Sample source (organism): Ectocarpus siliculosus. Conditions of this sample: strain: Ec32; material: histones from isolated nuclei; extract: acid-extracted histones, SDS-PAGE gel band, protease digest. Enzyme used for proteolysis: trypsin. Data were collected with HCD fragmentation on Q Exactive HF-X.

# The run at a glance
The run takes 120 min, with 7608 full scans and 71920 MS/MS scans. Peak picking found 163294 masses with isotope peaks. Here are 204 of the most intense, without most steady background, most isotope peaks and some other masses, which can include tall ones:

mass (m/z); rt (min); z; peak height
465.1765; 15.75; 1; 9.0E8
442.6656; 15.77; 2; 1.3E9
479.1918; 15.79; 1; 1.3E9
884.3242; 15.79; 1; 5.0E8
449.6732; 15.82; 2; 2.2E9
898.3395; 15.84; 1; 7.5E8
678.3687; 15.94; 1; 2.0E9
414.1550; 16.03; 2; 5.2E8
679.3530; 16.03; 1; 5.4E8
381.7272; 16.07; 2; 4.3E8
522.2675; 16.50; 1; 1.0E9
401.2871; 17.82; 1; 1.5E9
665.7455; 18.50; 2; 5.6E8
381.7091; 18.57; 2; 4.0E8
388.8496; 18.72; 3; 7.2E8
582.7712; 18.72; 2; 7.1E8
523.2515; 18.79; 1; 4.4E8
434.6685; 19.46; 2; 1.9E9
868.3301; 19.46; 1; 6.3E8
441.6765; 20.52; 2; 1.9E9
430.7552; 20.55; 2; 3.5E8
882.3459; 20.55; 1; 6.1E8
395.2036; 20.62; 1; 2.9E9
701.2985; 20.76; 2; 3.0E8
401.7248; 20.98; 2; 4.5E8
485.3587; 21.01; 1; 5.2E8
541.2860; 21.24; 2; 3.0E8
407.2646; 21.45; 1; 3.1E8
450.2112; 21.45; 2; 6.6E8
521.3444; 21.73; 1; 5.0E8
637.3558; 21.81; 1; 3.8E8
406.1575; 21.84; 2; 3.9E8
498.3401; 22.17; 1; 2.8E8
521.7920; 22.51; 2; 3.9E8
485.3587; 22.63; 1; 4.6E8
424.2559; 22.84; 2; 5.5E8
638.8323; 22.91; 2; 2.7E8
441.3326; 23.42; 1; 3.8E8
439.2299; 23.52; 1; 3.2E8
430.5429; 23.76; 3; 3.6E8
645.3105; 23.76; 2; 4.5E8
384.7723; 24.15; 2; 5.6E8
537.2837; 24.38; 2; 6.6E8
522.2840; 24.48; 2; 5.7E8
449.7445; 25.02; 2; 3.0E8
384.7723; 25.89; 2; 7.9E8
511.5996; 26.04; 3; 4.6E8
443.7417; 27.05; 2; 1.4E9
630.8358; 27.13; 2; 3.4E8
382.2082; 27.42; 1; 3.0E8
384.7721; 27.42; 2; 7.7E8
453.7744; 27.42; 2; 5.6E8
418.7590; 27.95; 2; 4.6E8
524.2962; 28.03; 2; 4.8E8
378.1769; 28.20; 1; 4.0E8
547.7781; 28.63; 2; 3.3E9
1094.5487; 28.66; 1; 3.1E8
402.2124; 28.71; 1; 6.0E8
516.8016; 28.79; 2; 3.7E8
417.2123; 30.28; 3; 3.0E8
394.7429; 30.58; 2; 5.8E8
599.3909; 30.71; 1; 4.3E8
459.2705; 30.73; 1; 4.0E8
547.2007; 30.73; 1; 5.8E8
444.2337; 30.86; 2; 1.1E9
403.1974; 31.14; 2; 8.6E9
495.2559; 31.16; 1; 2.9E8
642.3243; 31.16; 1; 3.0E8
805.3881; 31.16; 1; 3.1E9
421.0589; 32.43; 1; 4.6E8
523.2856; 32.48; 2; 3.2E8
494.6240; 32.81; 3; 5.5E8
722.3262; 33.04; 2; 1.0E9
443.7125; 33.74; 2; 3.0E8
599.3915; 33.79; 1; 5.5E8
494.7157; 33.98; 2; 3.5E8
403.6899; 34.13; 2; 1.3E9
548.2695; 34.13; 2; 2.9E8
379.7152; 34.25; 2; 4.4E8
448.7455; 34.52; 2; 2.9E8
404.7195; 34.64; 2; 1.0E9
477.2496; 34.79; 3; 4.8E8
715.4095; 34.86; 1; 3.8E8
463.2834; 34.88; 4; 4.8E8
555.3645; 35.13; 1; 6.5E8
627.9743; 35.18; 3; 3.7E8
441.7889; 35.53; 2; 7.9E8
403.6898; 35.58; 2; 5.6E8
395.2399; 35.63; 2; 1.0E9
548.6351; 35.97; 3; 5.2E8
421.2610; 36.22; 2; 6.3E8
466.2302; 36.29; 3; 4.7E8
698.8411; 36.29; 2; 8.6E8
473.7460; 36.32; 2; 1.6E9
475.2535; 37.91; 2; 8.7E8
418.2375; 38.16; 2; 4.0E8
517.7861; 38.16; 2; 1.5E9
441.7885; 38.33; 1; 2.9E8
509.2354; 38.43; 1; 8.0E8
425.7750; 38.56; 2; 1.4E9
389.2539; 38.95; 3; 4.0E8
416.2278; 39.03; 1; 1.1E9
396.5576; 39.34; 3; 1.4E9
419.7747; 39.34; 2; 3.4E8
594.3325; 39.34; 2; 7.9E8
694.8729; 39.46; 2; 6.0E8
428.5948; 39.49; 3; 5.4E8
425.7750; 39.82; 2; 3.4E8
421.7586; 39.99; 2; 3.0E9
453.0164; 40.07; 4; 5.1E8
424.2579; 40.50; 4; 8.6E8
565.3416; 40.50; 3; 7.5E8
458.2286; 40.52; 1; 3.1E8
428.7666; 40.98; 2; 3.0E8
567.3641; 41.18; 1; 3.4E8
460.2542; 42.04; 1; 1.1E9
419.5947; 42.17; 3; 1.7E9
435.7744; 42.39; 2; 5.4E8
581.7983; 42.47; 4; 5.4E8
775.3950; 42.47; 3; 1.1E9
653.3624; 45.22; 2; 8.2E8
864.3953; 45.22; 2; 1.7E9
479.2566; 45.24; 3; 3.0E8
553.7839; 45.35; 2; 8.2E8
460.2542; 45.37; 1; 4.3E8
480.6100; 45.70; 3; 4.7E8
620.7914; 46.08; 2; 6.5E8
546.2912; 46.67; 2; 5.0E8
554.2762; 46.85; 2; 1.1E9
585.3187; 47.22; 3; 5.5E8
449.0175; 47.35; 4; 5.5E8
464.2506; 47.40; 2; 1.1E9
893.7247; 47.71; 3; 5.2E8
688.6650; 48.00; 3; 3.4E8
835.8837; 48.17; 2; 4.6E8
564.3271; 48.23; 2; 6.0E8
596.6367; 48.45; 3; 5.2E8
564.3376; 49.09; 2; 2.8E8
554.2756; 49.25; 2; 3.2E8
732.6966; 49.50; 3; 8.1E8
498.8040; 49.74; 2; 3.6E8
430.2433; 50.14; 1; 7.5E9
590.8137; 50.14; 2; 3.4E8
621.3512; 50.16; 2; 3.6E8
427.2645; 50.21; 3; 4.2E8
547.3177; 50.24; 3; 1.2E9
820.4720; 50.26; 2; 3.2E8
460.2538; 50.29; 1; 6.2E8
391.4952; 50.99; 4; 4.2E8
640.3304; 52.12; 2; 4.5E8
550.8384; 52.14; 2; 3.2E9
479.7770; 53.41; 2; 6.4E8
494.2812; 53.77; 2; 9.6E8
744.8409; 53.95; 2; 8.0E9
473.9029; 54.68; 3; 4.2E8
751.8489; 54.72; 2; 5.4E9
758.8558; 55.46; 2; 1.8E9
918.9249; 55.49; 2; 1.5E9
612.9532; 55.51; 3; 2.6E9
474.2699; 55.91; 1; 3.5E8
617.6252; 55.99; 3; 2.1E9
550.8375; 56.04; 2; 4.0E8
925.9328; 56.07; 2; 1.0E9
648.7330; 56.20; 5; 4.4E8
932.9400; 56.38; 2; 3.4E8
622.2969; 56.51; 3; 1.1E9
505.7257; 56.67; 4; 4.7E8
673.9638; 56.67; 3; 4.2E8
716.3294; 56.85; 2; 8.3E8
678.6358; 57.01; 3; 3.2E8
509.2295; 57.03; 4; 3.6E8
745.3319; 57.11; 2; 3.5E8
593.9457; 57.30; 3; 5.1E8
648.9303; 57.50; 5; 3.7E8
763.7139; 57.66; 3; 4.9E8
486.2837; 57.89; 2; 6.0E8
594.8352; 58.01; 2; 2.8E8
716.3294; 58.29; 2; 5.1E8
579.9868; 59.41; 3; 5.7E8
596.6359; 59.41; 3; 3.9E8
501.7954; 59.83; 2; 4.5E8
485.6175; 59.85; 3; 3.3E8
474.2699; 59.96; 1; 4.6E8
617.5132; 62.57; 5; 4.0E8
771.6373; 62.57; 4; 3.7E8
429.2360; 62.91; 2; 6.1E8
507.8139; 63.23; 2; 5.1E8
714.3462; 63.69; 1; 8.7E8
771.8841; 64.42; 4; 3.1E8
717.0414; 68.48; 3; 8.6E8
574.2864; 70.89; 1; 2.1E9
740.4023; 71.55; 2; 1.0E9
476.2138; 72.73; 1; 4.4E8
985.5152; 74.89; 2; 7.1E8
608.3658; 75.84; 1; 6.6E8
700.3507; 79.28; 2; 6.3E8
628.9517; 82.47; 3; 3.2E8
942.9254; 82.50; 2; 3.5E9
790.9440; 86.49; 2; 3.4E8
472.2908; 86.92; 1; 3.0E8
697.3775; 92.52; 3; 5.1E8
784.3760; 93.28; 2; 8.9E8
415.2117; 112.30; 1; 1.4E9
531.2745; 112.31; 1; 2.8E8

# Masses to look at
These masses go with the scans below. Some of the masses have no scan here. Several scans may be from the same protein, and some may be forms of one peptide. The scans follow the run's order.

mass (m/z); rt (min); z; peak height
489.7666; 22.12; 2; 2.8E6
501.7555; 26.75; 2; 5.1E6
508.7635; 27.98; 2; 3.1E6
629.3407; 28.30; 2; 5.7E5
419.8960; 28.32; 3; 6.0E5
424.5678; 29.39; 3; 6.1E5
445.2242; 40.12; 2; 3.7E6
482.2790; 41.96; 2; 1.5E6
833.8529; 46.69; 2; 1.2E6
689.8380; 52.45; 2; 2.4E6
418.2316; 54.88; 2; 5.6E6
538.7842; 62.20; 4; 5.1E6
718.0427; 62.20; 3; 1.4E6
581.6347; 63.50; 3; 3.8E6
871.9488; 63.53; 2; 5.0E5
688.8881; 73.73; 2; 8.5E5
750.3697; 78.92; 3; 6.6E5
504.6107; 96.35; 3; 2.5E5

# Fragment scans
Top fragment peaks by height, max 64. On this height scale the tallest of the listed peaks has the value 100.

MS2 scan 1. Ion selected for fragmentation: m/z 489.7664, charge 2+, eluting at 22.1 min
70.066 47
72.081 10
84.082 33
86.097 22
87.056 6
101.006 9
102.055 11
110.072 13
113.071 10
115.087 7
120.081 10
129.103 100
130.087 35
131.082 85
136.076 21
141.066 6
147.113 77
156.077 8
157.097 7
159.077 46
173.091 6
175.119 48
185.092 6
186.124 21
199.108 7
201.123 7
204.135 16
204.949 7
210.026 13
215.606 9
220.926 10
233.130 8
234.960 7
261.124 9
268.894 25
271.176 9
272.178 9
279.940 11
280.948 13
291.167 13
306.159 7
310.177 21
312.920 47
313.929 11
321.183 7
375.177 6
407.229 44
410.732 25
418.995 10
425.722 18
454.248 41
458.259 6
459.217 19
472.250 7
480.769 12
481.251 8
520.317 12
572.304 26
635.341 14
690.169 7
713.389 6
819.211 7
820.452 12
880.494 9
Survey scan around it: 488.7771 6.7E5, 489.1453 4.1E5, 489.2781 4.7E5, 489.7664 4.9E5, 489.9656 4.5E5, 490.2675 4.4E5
Assignment: ASGKDIPYK
Probability: 0.99
Fragment assignments: imm(P) at 70.066 | imm(K-NH3) at 84.082 | imm(L/I) at 86.097 | y1-H2O+ at 129.103 | y1-NH3+ at 130.087 | a2+ at 131.082 | imm(Y) at 136.076 | b2-H2O+ at 141.066 | y1+ at 147.113 | b2+ at 159.077 | internal GK at 186.124 | internal PY-CO at 233.130 | internal PY at 261.124 | y2+ at 310.177 | y3+ at 407.229 | y7++ at 410.732 | y8++ at 454.248 | b5+ at 459.217 | p-NH3++ at 481.251 | y4+ at 520.317 | b6+ at 572.304 | y5+ at 635.341 | y7+ at 820.452

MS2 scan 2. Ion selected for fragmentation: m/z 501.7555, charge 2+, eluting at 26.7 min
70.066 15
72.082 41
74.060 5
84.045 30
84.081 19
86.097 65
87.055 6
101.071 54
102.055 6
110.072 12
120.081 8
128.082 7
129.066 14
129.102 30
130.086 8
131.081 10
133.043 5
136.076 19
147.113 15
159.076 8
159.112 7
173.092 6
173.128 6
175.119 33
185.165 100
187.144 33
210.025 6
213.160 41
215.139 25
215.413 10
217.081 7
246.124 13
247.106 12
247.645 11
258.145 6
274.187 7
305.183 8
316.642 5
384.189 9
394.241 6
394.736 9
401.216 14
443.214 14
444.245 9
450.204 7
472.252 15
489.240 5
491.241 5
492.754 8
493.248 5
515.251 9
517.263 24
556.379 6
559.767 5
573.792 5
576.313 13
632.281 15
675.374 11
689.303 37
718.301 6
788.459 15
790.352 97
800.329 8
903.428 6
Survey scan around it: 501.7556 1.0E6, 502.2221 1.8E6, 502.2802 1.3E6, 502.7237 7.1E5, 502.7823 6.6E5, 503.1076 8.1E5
Assignment: VLTGC(cam)APER
Probability: 0.99
Fragment assignments: imm(P) at 70.066 | imm(V) at 72.082 | imm(T) at 74.060 | imm(E-H2O) at 84.045 | imm(L/I) at 86.097 | imm(E) at 102.055 | internal TG-CO at 131.081 | imm(C(cam)) at 133.043 | internal TG at 159.076 | y1+ at 175.119 | a2+ at 185.165 | internal LT-CO at 187.144 | b2+ at 213.160 | internal LT at 215.139 | y5++ at 316.642 | y3-NH3+ at 384.189 | y3+ at 401.216 | y8-H2O++ at 443.214 | y4+ at 472.252 | p-H2O++ at 492.754 | y5+ at 632.281 | y6+ at 689.303 | y7+ at 790.352 | y8+ at 903.428

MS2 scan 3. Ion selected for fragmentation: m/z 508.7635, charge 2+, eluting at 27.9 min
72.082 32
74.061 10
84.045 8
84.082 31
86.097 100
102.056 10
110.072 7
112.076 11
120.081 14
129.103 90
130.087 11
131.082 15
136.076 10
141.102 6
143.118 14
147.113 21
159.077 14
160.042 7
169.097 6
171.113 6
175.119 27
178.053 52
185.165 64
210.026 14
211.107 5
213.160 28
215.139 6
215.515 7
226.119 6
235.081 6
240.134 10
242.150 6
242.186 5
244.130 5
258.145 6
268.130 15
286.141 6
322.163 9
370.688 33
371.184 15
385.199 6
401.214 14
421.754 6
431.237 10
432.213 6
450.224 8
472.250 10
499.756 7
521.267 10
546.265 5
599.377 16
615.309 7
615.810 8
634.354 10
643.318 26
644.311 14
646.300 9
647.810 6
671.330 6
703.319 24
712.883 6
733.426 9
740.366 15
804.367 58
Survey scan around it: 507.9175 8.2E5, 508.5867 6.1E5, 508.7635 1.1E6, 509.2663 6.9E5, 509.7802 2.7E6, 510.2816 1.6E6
Against scan 2, this peptide measures about 14.02 Da heavier. Recurring here: scan 2's b2+, y1+, y3+ and y4+. Moved by the same mass: scan 2's y5+ to 646.300, y6+ to 703.319, y7+ to 804.367.
Assignment: VLTGC(pam)APER
Probability: 0.90
Fragment assignments: imm(V) at 72.082 | imm(T) at 74.061 | imm(E-H2O) at 84.045 | imm(L/I) at 86.097 | imm(E) at 102.056 | y1+ at 175.119 | a2+ at 185.165 | b2+ at 213.160 | y3+ at 401.214 | y8-H2O++ at 450.224 | y4+ at 472.250 | p-H2O++ at 499.756 | y5+ at 646.300 | y6+ at 703.319 | y7+ at 804.367

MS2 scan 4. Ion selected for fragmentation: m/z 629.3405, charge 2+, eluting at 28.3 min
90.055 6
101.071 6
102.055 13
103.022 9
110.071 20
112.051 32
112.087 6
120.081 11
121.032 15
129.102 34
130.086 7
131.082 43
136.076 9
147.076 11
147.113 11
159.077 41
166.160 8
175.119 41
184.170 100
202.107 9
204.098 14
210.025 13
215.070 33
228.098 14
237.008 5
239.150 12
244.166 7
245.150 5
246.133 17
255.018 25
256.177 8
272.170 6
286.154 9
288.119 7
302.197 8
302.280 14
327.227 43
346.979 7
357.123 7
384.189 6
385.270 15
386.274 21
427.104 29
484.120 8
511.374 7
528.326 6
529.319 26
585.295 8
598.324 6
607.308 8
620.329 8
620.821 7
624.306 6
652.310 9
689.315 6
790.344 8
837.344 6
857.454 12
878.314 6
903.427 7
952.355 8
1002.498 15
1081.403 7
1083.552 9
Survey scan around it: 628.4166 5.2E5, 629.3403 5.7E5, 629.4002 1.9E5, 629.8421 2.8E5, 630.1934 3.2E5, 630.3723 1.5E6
Against scan 2, the neutral mass is about 255.17 Da heavier. The peaks in common include that scan's y1+, y6+, y7+ and y8+.
Assignment: VRVLTGC(cam)APER
Probability: 0.99
Fragment assignments: imm(E) at 102.055 | imm(R-NH3) at 112.087 | y1+ at 175.119 | b2-NH3+ at 239.150 | b2+ at 256.177 | y2-H2O+ at 286.154 | y3-NH3+ at 384.189 | p-H2O++ at 620.329 | p-NH3++ at 620.821 | y6+ at 689.315 | y7+ at 790.344 | b8+ at 857.454 | y8+ at 903.427 | y9+ at 1002.498 | b10+ at 1083.552

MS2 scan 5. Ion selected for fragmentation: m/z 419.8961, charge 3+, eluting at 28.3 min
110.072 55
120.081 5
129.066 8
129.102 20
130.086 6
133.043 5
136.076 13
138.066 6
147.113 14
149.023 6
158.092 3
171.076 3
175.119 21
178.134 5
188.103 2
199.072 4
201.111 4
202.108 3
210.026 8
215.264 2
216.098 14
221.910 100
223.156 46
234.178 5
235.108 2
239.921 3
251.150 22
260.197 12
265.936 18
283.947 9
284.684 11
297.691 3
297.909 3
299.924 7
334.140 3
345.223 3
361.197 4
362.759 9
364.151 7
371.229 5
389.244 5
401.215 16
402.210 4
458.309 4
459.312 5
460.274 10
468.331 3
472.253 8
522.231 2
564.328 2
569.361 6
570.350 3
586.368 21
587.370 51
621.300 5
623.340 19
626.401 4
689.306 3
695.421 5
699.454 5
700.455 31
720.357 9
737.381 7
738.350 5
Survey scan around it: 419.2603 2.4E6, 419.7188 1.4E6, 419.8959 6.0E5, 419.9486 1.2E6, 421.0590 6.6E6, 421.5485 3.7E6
Relative to scan 2, this peptide measures about 255.17 Da heavier. The peaks in common include scan 2's y1+, y3+, y4+ and y6+. Shifted by that mass: that scan's b2+ to 468.331 (b4+ here).
Assignment: VRVLTGC(cam)APER
Probability: 0.90
Fragment assignments: b2-NH3++ at 120.081 | imm(C(cam)) at 133.043 | y1-NH3+ at 158.092 | y1+ at 175.119 | y3++ at 201.111 | y3+ at 401.215 | b4+ at 468.331 | y4+ at 472.253 | b6+ at 626.401 | y6+ at 689.306
Probably mixed in: HIQLAVR, 2+, precursor 418.76. Ions: b2+ at 251.150 | y3+ at 345.223 | y4+ at 458.309 | y5+ at 586.368 | y6+ at 699.454

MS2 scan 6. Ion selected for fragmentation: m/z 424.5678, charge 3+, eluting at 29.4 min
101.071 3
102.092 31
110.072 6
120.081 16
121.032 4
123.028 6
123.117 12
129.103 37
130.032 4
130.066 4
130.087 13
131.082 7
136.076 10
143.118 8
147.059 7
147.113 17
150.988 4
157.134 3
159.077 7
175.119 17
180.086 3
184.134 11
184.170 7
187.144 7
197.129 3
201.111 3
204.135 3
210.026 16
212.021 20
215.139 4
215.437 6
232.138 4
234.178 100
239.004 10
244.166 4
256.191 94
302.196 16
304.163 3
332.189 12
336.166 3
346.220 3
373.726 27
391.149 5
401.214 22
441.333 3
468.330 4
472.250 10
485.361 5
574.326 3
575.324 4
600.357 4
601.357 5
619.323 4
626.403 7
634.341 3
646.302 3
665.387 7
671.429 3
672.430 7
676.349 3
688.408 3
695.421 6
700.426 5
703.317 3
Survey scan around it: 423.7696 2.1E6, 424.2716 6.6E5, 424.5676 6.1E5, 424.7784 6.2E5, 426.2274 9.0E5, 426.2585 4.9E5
Assignment: VRVLTGC(pam)APER
Probability: 0.40
Fragment assignments: b2-NH3++ at 120.081 | y1+ at 175.119 | y3++ at 201.111 | y2+ at 304.163 | y3+ at 401.214 | b4+ at 468.330 | y4+ at 472.250 | b6+ at 626.403 | y5+ at 646.302 | y6+ at 703.317

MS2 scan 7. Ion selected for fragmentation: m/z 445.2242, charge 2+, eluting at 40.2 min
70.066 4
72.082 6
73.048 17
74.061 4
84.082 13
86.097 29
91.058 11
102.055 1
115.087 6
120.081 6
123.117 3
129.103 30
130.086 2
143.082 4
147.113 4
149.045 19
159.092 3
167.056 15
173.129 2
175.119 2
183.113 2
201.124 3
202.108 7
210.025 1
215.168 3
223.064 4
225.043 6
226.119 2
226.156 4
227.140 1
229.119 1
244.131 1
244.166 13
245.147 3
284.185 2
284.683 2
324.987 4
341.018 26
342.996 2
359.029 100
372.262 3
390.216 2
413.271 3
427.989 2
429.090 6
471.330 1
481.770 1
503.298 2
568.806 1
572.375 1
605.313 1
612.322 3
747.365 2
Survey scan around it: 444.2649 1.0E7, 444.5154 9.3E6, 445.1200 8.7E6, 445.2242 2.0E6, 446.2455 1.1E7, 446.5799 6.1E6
Assignment: AAEDLGWK
Probability: 0.90
Fragment assignments: imm(K-NH3) at 84.082 | imm(L/I) at 86.097 | imm(E) at 102.055 | a2+ at 115.087 | y1-H2O+ at 129.103 | y1-NH3+ at 130.086 | b2+ at 143.082 | y1+ at 147.113 | imm(W) at 159.092 | a3+ at 244.131 | y3+ at 390.216 | y4+ at 503.298 | y6+ at 747.365

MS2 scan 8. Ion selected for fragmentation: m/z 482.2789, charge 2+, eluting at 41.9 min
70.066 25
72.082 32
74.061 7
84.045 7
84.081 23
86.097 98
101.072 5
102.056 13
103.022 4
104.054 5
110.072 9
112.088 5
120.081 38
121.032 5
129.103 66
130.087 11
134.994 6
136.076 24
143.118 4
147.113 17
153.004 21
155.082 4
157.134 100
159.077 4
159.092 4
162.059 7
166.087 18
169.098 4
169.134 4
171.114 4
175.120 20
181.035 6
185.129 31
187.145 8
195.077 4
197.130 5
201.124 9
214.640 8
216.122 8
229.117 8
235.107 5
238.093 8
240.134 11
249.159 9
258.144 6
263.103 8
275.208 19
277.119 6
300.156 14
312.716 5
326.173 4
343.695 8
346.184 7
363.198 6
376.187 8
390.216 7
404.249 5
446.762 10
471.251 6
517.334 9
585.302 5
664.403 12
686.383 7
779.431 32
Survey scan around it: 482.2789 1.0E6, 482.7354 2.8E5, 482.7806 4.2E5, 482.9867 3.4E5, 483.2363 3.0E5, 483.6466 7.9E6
Assignment: ALDFLEKK
Probability: 0.99
Fragment assignments: imm(E-H2O) at 84.045 | imm(K-NH3) at 84.081 | imm(L/I) at 86.097 | imm(E) at 102.056 | imm(F) at 120.081 | y1-H2O+ at 129.103 | y1-NH3+ at 130.087 | y1+ at 147.113 | a2+ at 157.134 | b2+ at 185.129 | internal LD-CO at 201.124 | internal LD at 229.117 | internal DF-CO at 235.107 | internal EK-H2O at 240.134 | internal EK at 258.144 | internal DF at 263.103 | y2+ at 275.208 | b3+ at 300.156 | internal LDF at 376.187 | y6++ at 390.216 | y3+ at 404.249 | y7++ at 446.762 | y4+ at 517.334 | y5+ at 664.403 | y6+ at 779.431

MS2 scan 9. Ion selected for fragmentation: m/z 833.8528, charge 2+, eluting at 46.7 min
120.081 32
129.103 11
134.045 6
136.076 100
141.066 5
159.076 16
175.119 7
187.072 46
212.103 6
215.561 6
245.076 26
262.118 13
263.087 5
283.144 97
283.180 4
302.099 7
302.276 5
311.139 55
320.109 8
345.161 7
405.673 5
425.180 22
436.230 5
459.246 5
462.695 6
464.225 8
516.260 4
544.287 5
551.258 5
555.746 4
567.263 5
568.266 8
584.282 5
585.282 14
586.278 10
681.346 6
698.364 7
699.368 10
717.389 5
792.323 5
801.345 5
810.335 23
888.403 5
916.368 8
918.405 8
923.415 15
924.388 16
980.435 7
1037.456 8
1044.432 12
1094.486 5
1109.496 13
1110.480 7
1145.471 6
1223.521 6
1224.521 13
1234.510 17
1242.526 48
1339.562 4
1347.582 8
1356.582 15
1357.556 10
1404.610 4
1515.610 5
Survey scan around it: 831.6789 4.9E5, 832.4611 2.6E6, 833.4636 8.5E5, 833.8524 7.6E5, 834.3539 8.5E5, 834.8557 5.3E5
Assignment: YFNPTGAHSSGDIGED
Probability: 0.99
Fragment assignments: imm(F) at 120.081 | y1+ at 134.045 | imm(Y) at 136.076 | internal TG-H2O at 141.066 | internal TG at 159.076 | internal GE at 187.072 | internal NP at 212.103 | y2-H2O+ at 245.076 | internal FN at 262.118 | y2+ at 263.087 | a2+ at 283.144 | y3-H2O+ at 302.099 | b2+ at 311.139 | y3+ at 320.109 | b3+ at 425.180 | internal PTGAH at 464.225 | internal PTGAHS at 551.258 | b8+ at 888.403 | y9+ at 916.368 | y11+ at 1044.432 | y12+ at 1145.471 | y13-H2O+ at 1224.521 | b12+ at 1234.510 | y13+ at 1242.526 | y14-NH3+ at 1339.562 | b13+ at 1347.582 | y14+ at 1356.582 | b14+ at 1404.610

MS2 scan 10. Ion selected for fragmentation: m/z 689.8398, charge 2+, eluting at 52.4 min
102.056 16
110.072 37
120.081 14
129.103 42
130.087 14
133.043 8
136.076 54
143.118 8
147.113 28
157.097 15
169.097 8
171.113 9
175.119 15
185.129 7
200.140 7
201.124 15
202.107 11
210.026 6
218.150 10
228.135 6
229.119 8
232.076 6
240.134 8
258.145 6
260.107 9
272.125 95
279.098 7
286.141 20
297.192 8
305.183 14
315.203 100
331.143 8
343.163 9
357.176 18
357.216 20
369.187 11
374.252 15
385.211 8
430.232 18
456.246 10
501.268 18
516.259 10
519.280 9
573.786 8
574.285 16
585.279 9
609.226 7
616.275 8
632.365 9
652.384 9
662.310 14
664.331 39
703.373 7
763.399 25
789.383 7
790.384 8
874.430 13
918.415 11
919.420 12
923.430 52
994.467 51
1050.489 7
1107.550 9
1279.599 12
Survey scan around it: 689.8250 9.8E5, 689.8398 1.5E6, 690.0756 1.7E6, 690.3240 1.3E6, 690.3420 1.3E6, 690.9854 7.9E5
Assignment: VGDLAC(cam)VYADPAK
Probability: 0.99
Fragment assignments: a2+ at 129.103 | y1-NH3+ at 130.087 | imm(C(cam)) at 133.043 | imm(Y) at 136.076 | y1+ at 147.113 | b2+ at 157.097 | internal PA at 169.097 | internal LA at 185.129 | y2-H2O+ at 200.140 | y2-NH3+ at 201.124 | y2+ at 218.150 | internal DL at 229.119 | internal AC(cam) at 232.076 | internal C(cam)V at 260.107 | b3+ at 272.125 | internal GDL at 286.141 | y3-H2O+ at 297.192 | y3+ at 315.203 | internal AC(cam)V at 331.143 | internal GDLA at 357.176 | a4+ at 357.216 | b4+ at 385.211 | y4+ at 430.232 | b5+ at 456.246 | y5+ at 501.268 | b6+ at 616.275 | y6+ at 664.331 | y7+ at 763.399 | y8+ at 923.430 | y9+ at 994.467 | y10+ at 1107.550 | y12+ at 1279.599

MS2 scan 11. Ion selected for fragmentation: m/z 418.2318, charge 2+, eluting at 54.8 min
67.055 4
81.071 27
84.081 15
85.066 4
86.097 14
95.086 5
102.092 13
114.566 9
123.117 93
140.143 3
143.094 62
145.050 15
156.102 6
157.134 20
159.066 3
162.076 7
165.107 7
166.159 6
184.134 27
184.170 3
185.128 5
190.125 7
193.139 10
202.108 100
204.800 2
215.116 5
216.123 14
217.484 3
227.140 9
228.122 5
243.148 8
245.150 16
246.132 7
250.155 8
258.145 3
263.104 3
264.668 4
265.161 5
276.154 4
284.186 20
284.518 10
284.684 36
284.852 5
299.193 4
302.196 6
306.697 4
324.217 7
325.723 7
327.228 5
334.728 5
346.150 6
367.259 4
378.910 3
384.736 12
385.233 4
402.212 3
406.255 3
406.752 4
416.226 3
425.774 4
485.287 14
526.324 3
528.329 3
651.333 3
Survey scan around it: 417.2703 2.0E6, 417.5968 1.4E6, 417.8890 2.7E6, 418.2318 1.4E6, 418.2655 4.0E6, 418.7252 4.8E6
Against scan 8, this peptide measures about 128.09 Da lighter. Recurring here: that scan's b2+. Moved by the same mass: scan 8's y3+ to 276.154 (y2+ here), y6+ to 651.333 (y5+ here).
Assignment: ALDFLEK
Probability: 0.65
Fragment assignments: imm(K-NH3) at 84.081 | imm(L/I) at 86.097 | a2+ at 157.134 | b2+ at 185.128 | y2-H2O+ at 258.145 | y2+ at 276.154 | y5+ at 651.333

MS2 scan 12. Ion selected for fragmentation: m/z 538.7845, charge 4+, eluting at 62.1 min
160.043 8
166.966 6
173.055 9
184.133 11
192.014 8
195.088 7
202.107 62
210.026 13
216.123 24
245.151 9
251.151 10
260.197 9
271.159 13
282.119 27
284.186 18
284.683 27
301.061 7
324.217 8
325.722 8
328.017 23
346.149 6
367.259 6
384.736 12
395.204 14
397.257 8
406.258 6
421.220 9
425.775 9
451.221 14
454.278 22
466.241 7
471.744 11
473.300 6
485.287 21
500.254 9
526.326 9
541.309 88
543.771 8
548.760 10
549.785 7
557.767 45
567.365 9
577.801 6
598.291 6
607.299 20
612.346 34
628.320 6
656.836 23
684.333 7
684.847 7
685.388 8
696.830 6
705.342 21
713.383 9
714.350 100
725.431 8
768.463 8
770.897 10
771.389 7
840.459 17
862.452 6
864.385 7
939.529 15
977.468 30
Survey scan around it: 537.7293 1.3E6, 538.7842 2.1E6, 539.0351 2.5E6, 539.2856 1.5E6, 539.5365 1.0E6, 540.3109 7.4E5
Assignment: DGTGVRDYIHVVDLASGHLK
Probability: 0.99
Fragment assignments: b2+ at 173.055 | internal GH at 195.088 | internal IH at 251.151 | y2+ at 260.197 | y5++ at 271.159 | internal SGH at 282.119 | internal SGHL at 395.204 | y3+ at 397.257 | y4+ at 454.278 | y5+ at 541.309 | b10-H2O++ at 548.760 | b10++ at 557.767 | b11-H2O++ at 598.291 | b11++ at 607.299 | y6+ at 612.346 | b12++ at 656.836 | b13-H2O++ at 705.342 | b13++ at 714.350 | y7+ at 725.431 | b14++ at 770.897 | y8+ at 840.459 | b8+ at 864.385 | y9+ at 939.529 | b9+ at 977.468

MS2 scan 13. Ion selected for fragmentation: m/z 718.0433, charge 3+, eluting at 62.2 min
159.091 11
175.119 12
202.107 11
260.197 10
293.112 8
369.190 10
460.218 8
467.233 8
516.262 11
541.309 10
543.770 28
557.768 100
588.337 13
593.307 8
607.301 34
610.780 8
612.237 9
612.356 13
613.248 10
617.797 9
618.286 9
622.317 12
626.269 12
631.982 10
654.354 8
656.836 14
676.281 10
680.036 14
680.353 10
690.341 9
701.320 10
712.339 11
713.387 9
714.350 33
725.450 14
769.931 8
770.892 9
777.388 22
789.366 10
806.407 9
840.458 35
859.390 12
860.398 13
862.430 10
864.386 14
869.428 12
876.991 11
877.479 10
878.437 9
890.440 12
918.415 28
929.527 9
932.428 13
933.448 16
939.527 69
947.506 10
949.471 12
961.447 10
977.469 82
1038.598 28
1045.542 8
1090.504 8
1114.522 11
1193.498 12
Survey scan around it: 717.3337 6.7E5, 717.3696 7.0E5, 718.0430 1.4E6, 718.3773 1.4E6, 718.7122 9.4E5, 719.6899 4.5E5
The same neutral mass as scan 12, at another charge and at about the same time. The peaks in common include scan 12's b11++, b12++, b13++, b14++, y2+, y5+, y8+ and y9+.
Assignment: DGTGVRDYIHVVDLASGHLK
Probability: 0.99
Fragment assignments: y2+ at 260.197 | y5+ at 541.309 | b10++ at 557.768 | b11++ at 607.301 | b12++ at 656.836 | b7+ at 701.320 | b13++ at 714.350 | b14++ at 770.892 | b15++ at 806.407 | y8+ at 840.458 | b8+ at 864.386 | b17-H2O++ at 869.428 | b17++ at 878.437 | y9+ at 939.527 | a9+ at 949.471 | b9+ at 977.469 | y10+ at 1038.598 | b10+ at 1114.522

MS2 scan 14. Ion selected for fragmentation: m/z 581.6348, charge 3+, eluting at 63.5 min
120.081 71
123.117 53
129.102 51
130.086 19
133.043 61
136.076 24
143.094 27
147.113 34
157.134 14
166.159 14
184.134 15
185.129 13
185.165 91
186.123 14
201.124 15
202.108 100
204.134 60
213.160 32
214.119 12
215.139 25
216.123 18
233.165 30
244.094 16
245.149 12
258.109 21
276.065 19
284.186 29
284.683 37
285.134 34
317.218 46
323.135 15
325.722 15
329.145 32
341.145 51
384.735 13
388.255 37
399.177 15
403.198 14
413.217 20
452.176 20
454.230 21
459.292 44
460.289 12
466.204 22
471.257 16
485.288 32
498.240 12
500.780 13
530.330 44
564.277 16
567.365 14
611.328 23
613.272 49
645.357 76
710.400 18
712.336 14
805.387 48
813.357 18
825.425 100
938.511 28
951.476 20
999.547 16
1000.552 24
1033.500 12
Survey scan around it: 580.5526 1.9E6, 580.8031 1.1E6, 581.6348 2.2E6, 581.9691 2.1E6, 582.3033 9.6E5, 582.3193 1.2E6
Assignment: LVFHNVDLC(cam)DAAALGK
Probability: 0.99
Fragment assignments: imm(F) at 120.081 | y1-H2O+ at 129.102 | y1-NH3+ at 130.086 | imm(C(cam)) at 133.043 | y1+ at 147.113 | internal AL-CO at 157.134 | internal AL at 185.129 | a2+ at 185.165 | y2-H2O+ at 186.123 | y2+ at 204.134 | b2+ at 213.160 | internal NV at 214.119 | internal DAA at 258.109 | internal C(cam)D at 276.065 | internal FH at 285.134 | y3+ at 317.218 | internal NVD at 329.145 | y4+ at 388.255 | internal FHN at 399.177 | y8++ at 403.198 | b7++ at 413.217 | y5+ at 459.292 | internal HNVD at 466.204 | y6+ at 530.330 | b5+ at 611.328 | y7+ at 645.357 | b6+ at 710.400 | y8+ at 805.387 | b7+ at 825.425 | b8+ at 938.511 | y10+ at 1033.500

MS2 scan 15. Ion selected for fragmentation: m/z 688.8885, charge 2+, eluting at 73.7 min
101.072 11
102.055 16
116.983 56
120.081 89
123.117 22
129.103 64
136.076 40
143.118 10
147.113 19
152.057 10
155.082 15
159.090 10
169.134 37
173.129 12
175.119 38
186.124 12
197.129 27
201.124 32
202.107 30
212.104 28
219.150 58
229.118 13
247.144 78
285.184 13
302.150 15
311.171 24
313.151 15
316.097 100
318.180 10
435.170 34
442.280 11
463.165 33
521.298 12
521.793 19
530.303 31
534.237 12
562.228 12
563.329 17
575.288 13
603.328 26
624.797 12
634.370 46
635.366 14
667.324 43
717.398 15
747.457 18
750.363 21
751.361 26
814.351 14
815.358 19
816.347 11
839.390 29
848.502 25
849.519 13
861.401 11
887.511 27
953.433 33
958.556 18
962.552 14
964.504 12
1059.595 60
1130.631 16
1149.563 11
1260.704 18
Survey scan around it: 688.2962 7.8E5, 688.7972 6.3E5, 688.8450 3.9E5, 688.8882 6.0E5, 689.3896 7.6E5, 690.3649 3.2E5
Assignment: VFAPNTIAFLQR
Probability: 0.99
Fragment assignments: imm(Q) at 101.072 | imm(F) at 120.081 | y1+ at 175.119 | a2+ at 219.150 | b2+ at 247.144 | internal PNT at 313.151 | b3+ at 318.180 | y9-H2O++ at 521.298 | y9-NH3++ at 521.793 | y9++ at 530.303 | y4+ at 563.329 | y5+ at 634.370 | y6+ at 747.457 | y7+ at 848.502 | y8+ at 962.552 | y9+ at 1059.595 | y10+ at 1130.631

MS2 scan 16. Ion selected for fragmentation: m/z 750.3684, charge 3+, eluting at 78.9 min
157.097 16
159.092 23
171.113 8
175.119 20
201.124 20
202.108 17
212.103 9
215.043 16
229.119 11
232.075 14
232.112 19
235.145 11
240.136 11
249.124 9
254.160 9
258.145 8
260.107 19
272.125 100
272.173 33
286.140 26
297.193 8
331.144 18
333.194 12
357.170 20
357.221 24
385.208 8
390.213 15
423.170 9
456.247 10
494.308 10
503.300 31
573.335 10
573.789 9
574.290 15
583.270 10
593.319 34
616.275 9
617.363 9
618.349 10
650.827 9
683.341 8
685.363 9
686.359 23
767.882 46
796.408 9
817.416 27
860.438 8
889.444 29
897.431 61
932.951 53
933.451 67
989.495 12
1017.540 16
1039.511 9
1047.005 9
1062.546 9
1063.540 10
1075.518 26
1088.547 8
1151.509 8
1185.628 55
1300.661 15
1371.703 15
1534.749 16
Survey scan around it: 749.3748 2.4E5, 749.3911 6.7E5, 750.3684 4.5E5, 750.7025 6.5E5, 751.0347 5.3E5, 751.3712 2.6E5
Relative to scan 10, the neutral mass is about 870.42 Da heavier. Shared peaks include scan 10's b2+, b3+, b4+, b5+ and b6+. Moved by the same mass: that scan's y1+ to 1017.540 (y9+ here), y3+ to 1185.628 (y11+ here), y4+ to 1300.661 (y12+ here), y5+ to 1371.703 (y13+ here), y6+ to 1534.749 (y14+ here).
Assignment: VGDLAC(cam)VYADPAKAAEDLGWK
Probability: 0.99
Fragment assignments: b2+ at 157.097 | imm(W) at 159.092 | internal LG at 171.113 | internal DL-CO at 201.124 | internal DL at 229.119 | internal AC(cam) at 232.075 | internal C(cam)V-CO at 232.112 | internal C(cam)V at 260.107 | b3+ at 272.125 | internal GDL at 286.140 | internal PAK at 297.193 | internal AC(cam)V at 331.144 | y2+ at 333.194 | b4+ at 385.208 | y3+ at 390.213 | internal C(cam)VY at 423.170 | b5+ at 456.247 | y4+ at 503.300 | y11++ at 593.319 | b6+ at 616.275 | y12++ at 650.827 | y13++ at 686.359 | y14++ at 767.882 | y15++ at 817.416 | y8+ at 889.444 | y16++ at 897.431 | y17++ at 932.951 | y17++ 13C at 933.451 | y18++ at 989.495 | y9+ at 1017.540 | y19++ at 1047.005 | y20++ at 1075.518 | y11+ at 1185.628 | y12+ at 1300.661 | y13+ at 1371.703 | y14+ at 1534.749

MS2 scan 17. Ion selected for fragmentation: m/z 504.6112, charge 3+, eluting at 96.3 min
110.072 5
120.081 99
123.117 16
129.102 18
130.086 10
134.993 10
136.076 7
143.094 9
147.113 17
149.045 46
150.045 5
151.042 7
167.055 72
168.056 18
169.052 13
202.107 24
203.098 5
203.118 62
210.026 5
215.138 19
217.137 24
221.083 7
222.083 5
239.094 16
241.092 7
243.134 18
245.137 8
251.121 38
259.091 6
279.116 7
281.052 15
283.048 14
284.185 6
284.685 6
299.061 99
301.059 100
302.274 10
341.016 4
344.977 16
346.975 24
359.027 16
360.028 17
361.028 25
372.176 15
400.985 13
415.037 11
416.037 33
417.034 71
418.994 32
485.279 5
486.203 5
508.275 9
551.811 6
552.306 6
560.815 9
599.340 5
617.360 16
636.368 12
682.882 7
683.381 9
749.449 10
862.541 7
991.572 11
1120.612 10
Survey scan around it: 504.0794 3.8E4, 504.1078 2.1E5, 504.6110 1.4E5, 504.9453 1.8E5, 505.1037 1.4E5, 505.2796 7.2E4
Assignment: FMIEEILKDFVK
Probability: 0.99
Fragment assignments: imm(F) at 120.081 | y1-H2O+ at 129.102 | y1-NH3+ at 130.086 | y1+ at 147.113 | a2+ at 251.121 | b2+ at 279.116 | internal IEE at 372.176 | y4+ at 508.275 | y9-H2O++ at 551.811 | y9-NH3++ at 552.306 | y9++ at 560.815 | y10++ at 617.360 | y5+ at 636.368 | y11++ at 682.882 | y11++ 13C at 683.381 | y6+ at 749.449 | y7+ at 862.541 | y8+ at 991.572 | y9+ at 1120.612

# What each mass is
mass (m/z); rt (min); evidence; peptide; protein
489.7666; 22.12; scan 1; ASGKDIPYK; UDP-glucose 4-epimerase (D8LEL5)
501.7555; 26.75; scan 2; VLTGC(cam)APER; UDP-glucose 4-epimerase (D8LEL5)
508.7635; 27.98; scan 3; VLTGC(pam)APER; UDP-glucose 4-epimerase (D8LEL5)
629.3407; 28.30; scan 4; VRVLTGC(cam)APER; UDP-glucose 4-epimerase (D8LEL5)
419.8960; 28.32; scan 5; VRVLTGC(cam)APER; UDP-glucose 4-epimerase (D8LEL5)
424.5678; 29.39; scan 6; VRVLTGC(pam)APER (only a guess); UDP-glucose 4-epimerase (D8LEL5), if the peptide is right
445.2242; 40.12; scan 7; AAEDLGWK; UDP-glucose 4-epimerase (D8LEL5)
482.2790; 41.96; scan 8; ALDFLEKK; UDP-glucose 4-epimerase (D8LEL5)
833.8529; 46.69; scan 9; YFNPTGAHSSGDIGED; UDP-glucose 4-epimerase (D8LEL5)
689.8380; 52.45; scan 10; VGDLAC(cam)VYADPAK; UDP-glucose 4-epimerase (D8LEL5)
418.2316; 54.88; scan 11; ALDFLEK (uncertain); UDP-glucose 4-epimerase (D8LEL5), if the peptide is right
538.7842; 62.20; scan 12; DGTGVRDYIHVVDLASGHLK; UDP-glucose 4-epimerase (D8LEL5)
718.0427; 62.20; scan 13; DGTGVRDYIHVVDLASGHLK; UDP-glucose 4-epimerase (D8LEL5)
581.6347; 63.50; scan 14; LVFHNVDLC(cam)DAAALGK; UDP-glucose 4-epimerase (D8LEL5)
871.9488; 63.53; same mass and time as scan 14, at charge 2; LVFHNVDLC(cam)DAAALGK; UDP-glucose 4-epimerase (D8LEL5)
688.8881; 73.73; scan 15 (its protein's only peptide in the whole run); VFAPNTIAFLQR; Kynurenine 3-Monooxygenase (D7FXQ1) (rests on one peptide)
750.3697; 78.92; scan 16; VGDLAC(cam)VYADPAKAAEDLGWK; UDP-glucose 4-epimerase (D8LEL5)
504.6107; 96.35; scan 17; FMIEEILKDFVK; UDP-glucose 4-epimerase (D8LEL5)

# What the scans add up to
- Scans 1, 2, 3, 4, 5, 7, 8, 9, 10, 12, 13, 14, 16 and 17: 11 peptides of UDP-glucose 4-epimerase (Esi_0132_0038, D8LEL5). These scans cover residues 50-76, 95-106, 120-135, 169-196, 223-231 and 237-257 of its 282 residues. Scans 6 and 11 may belong here too.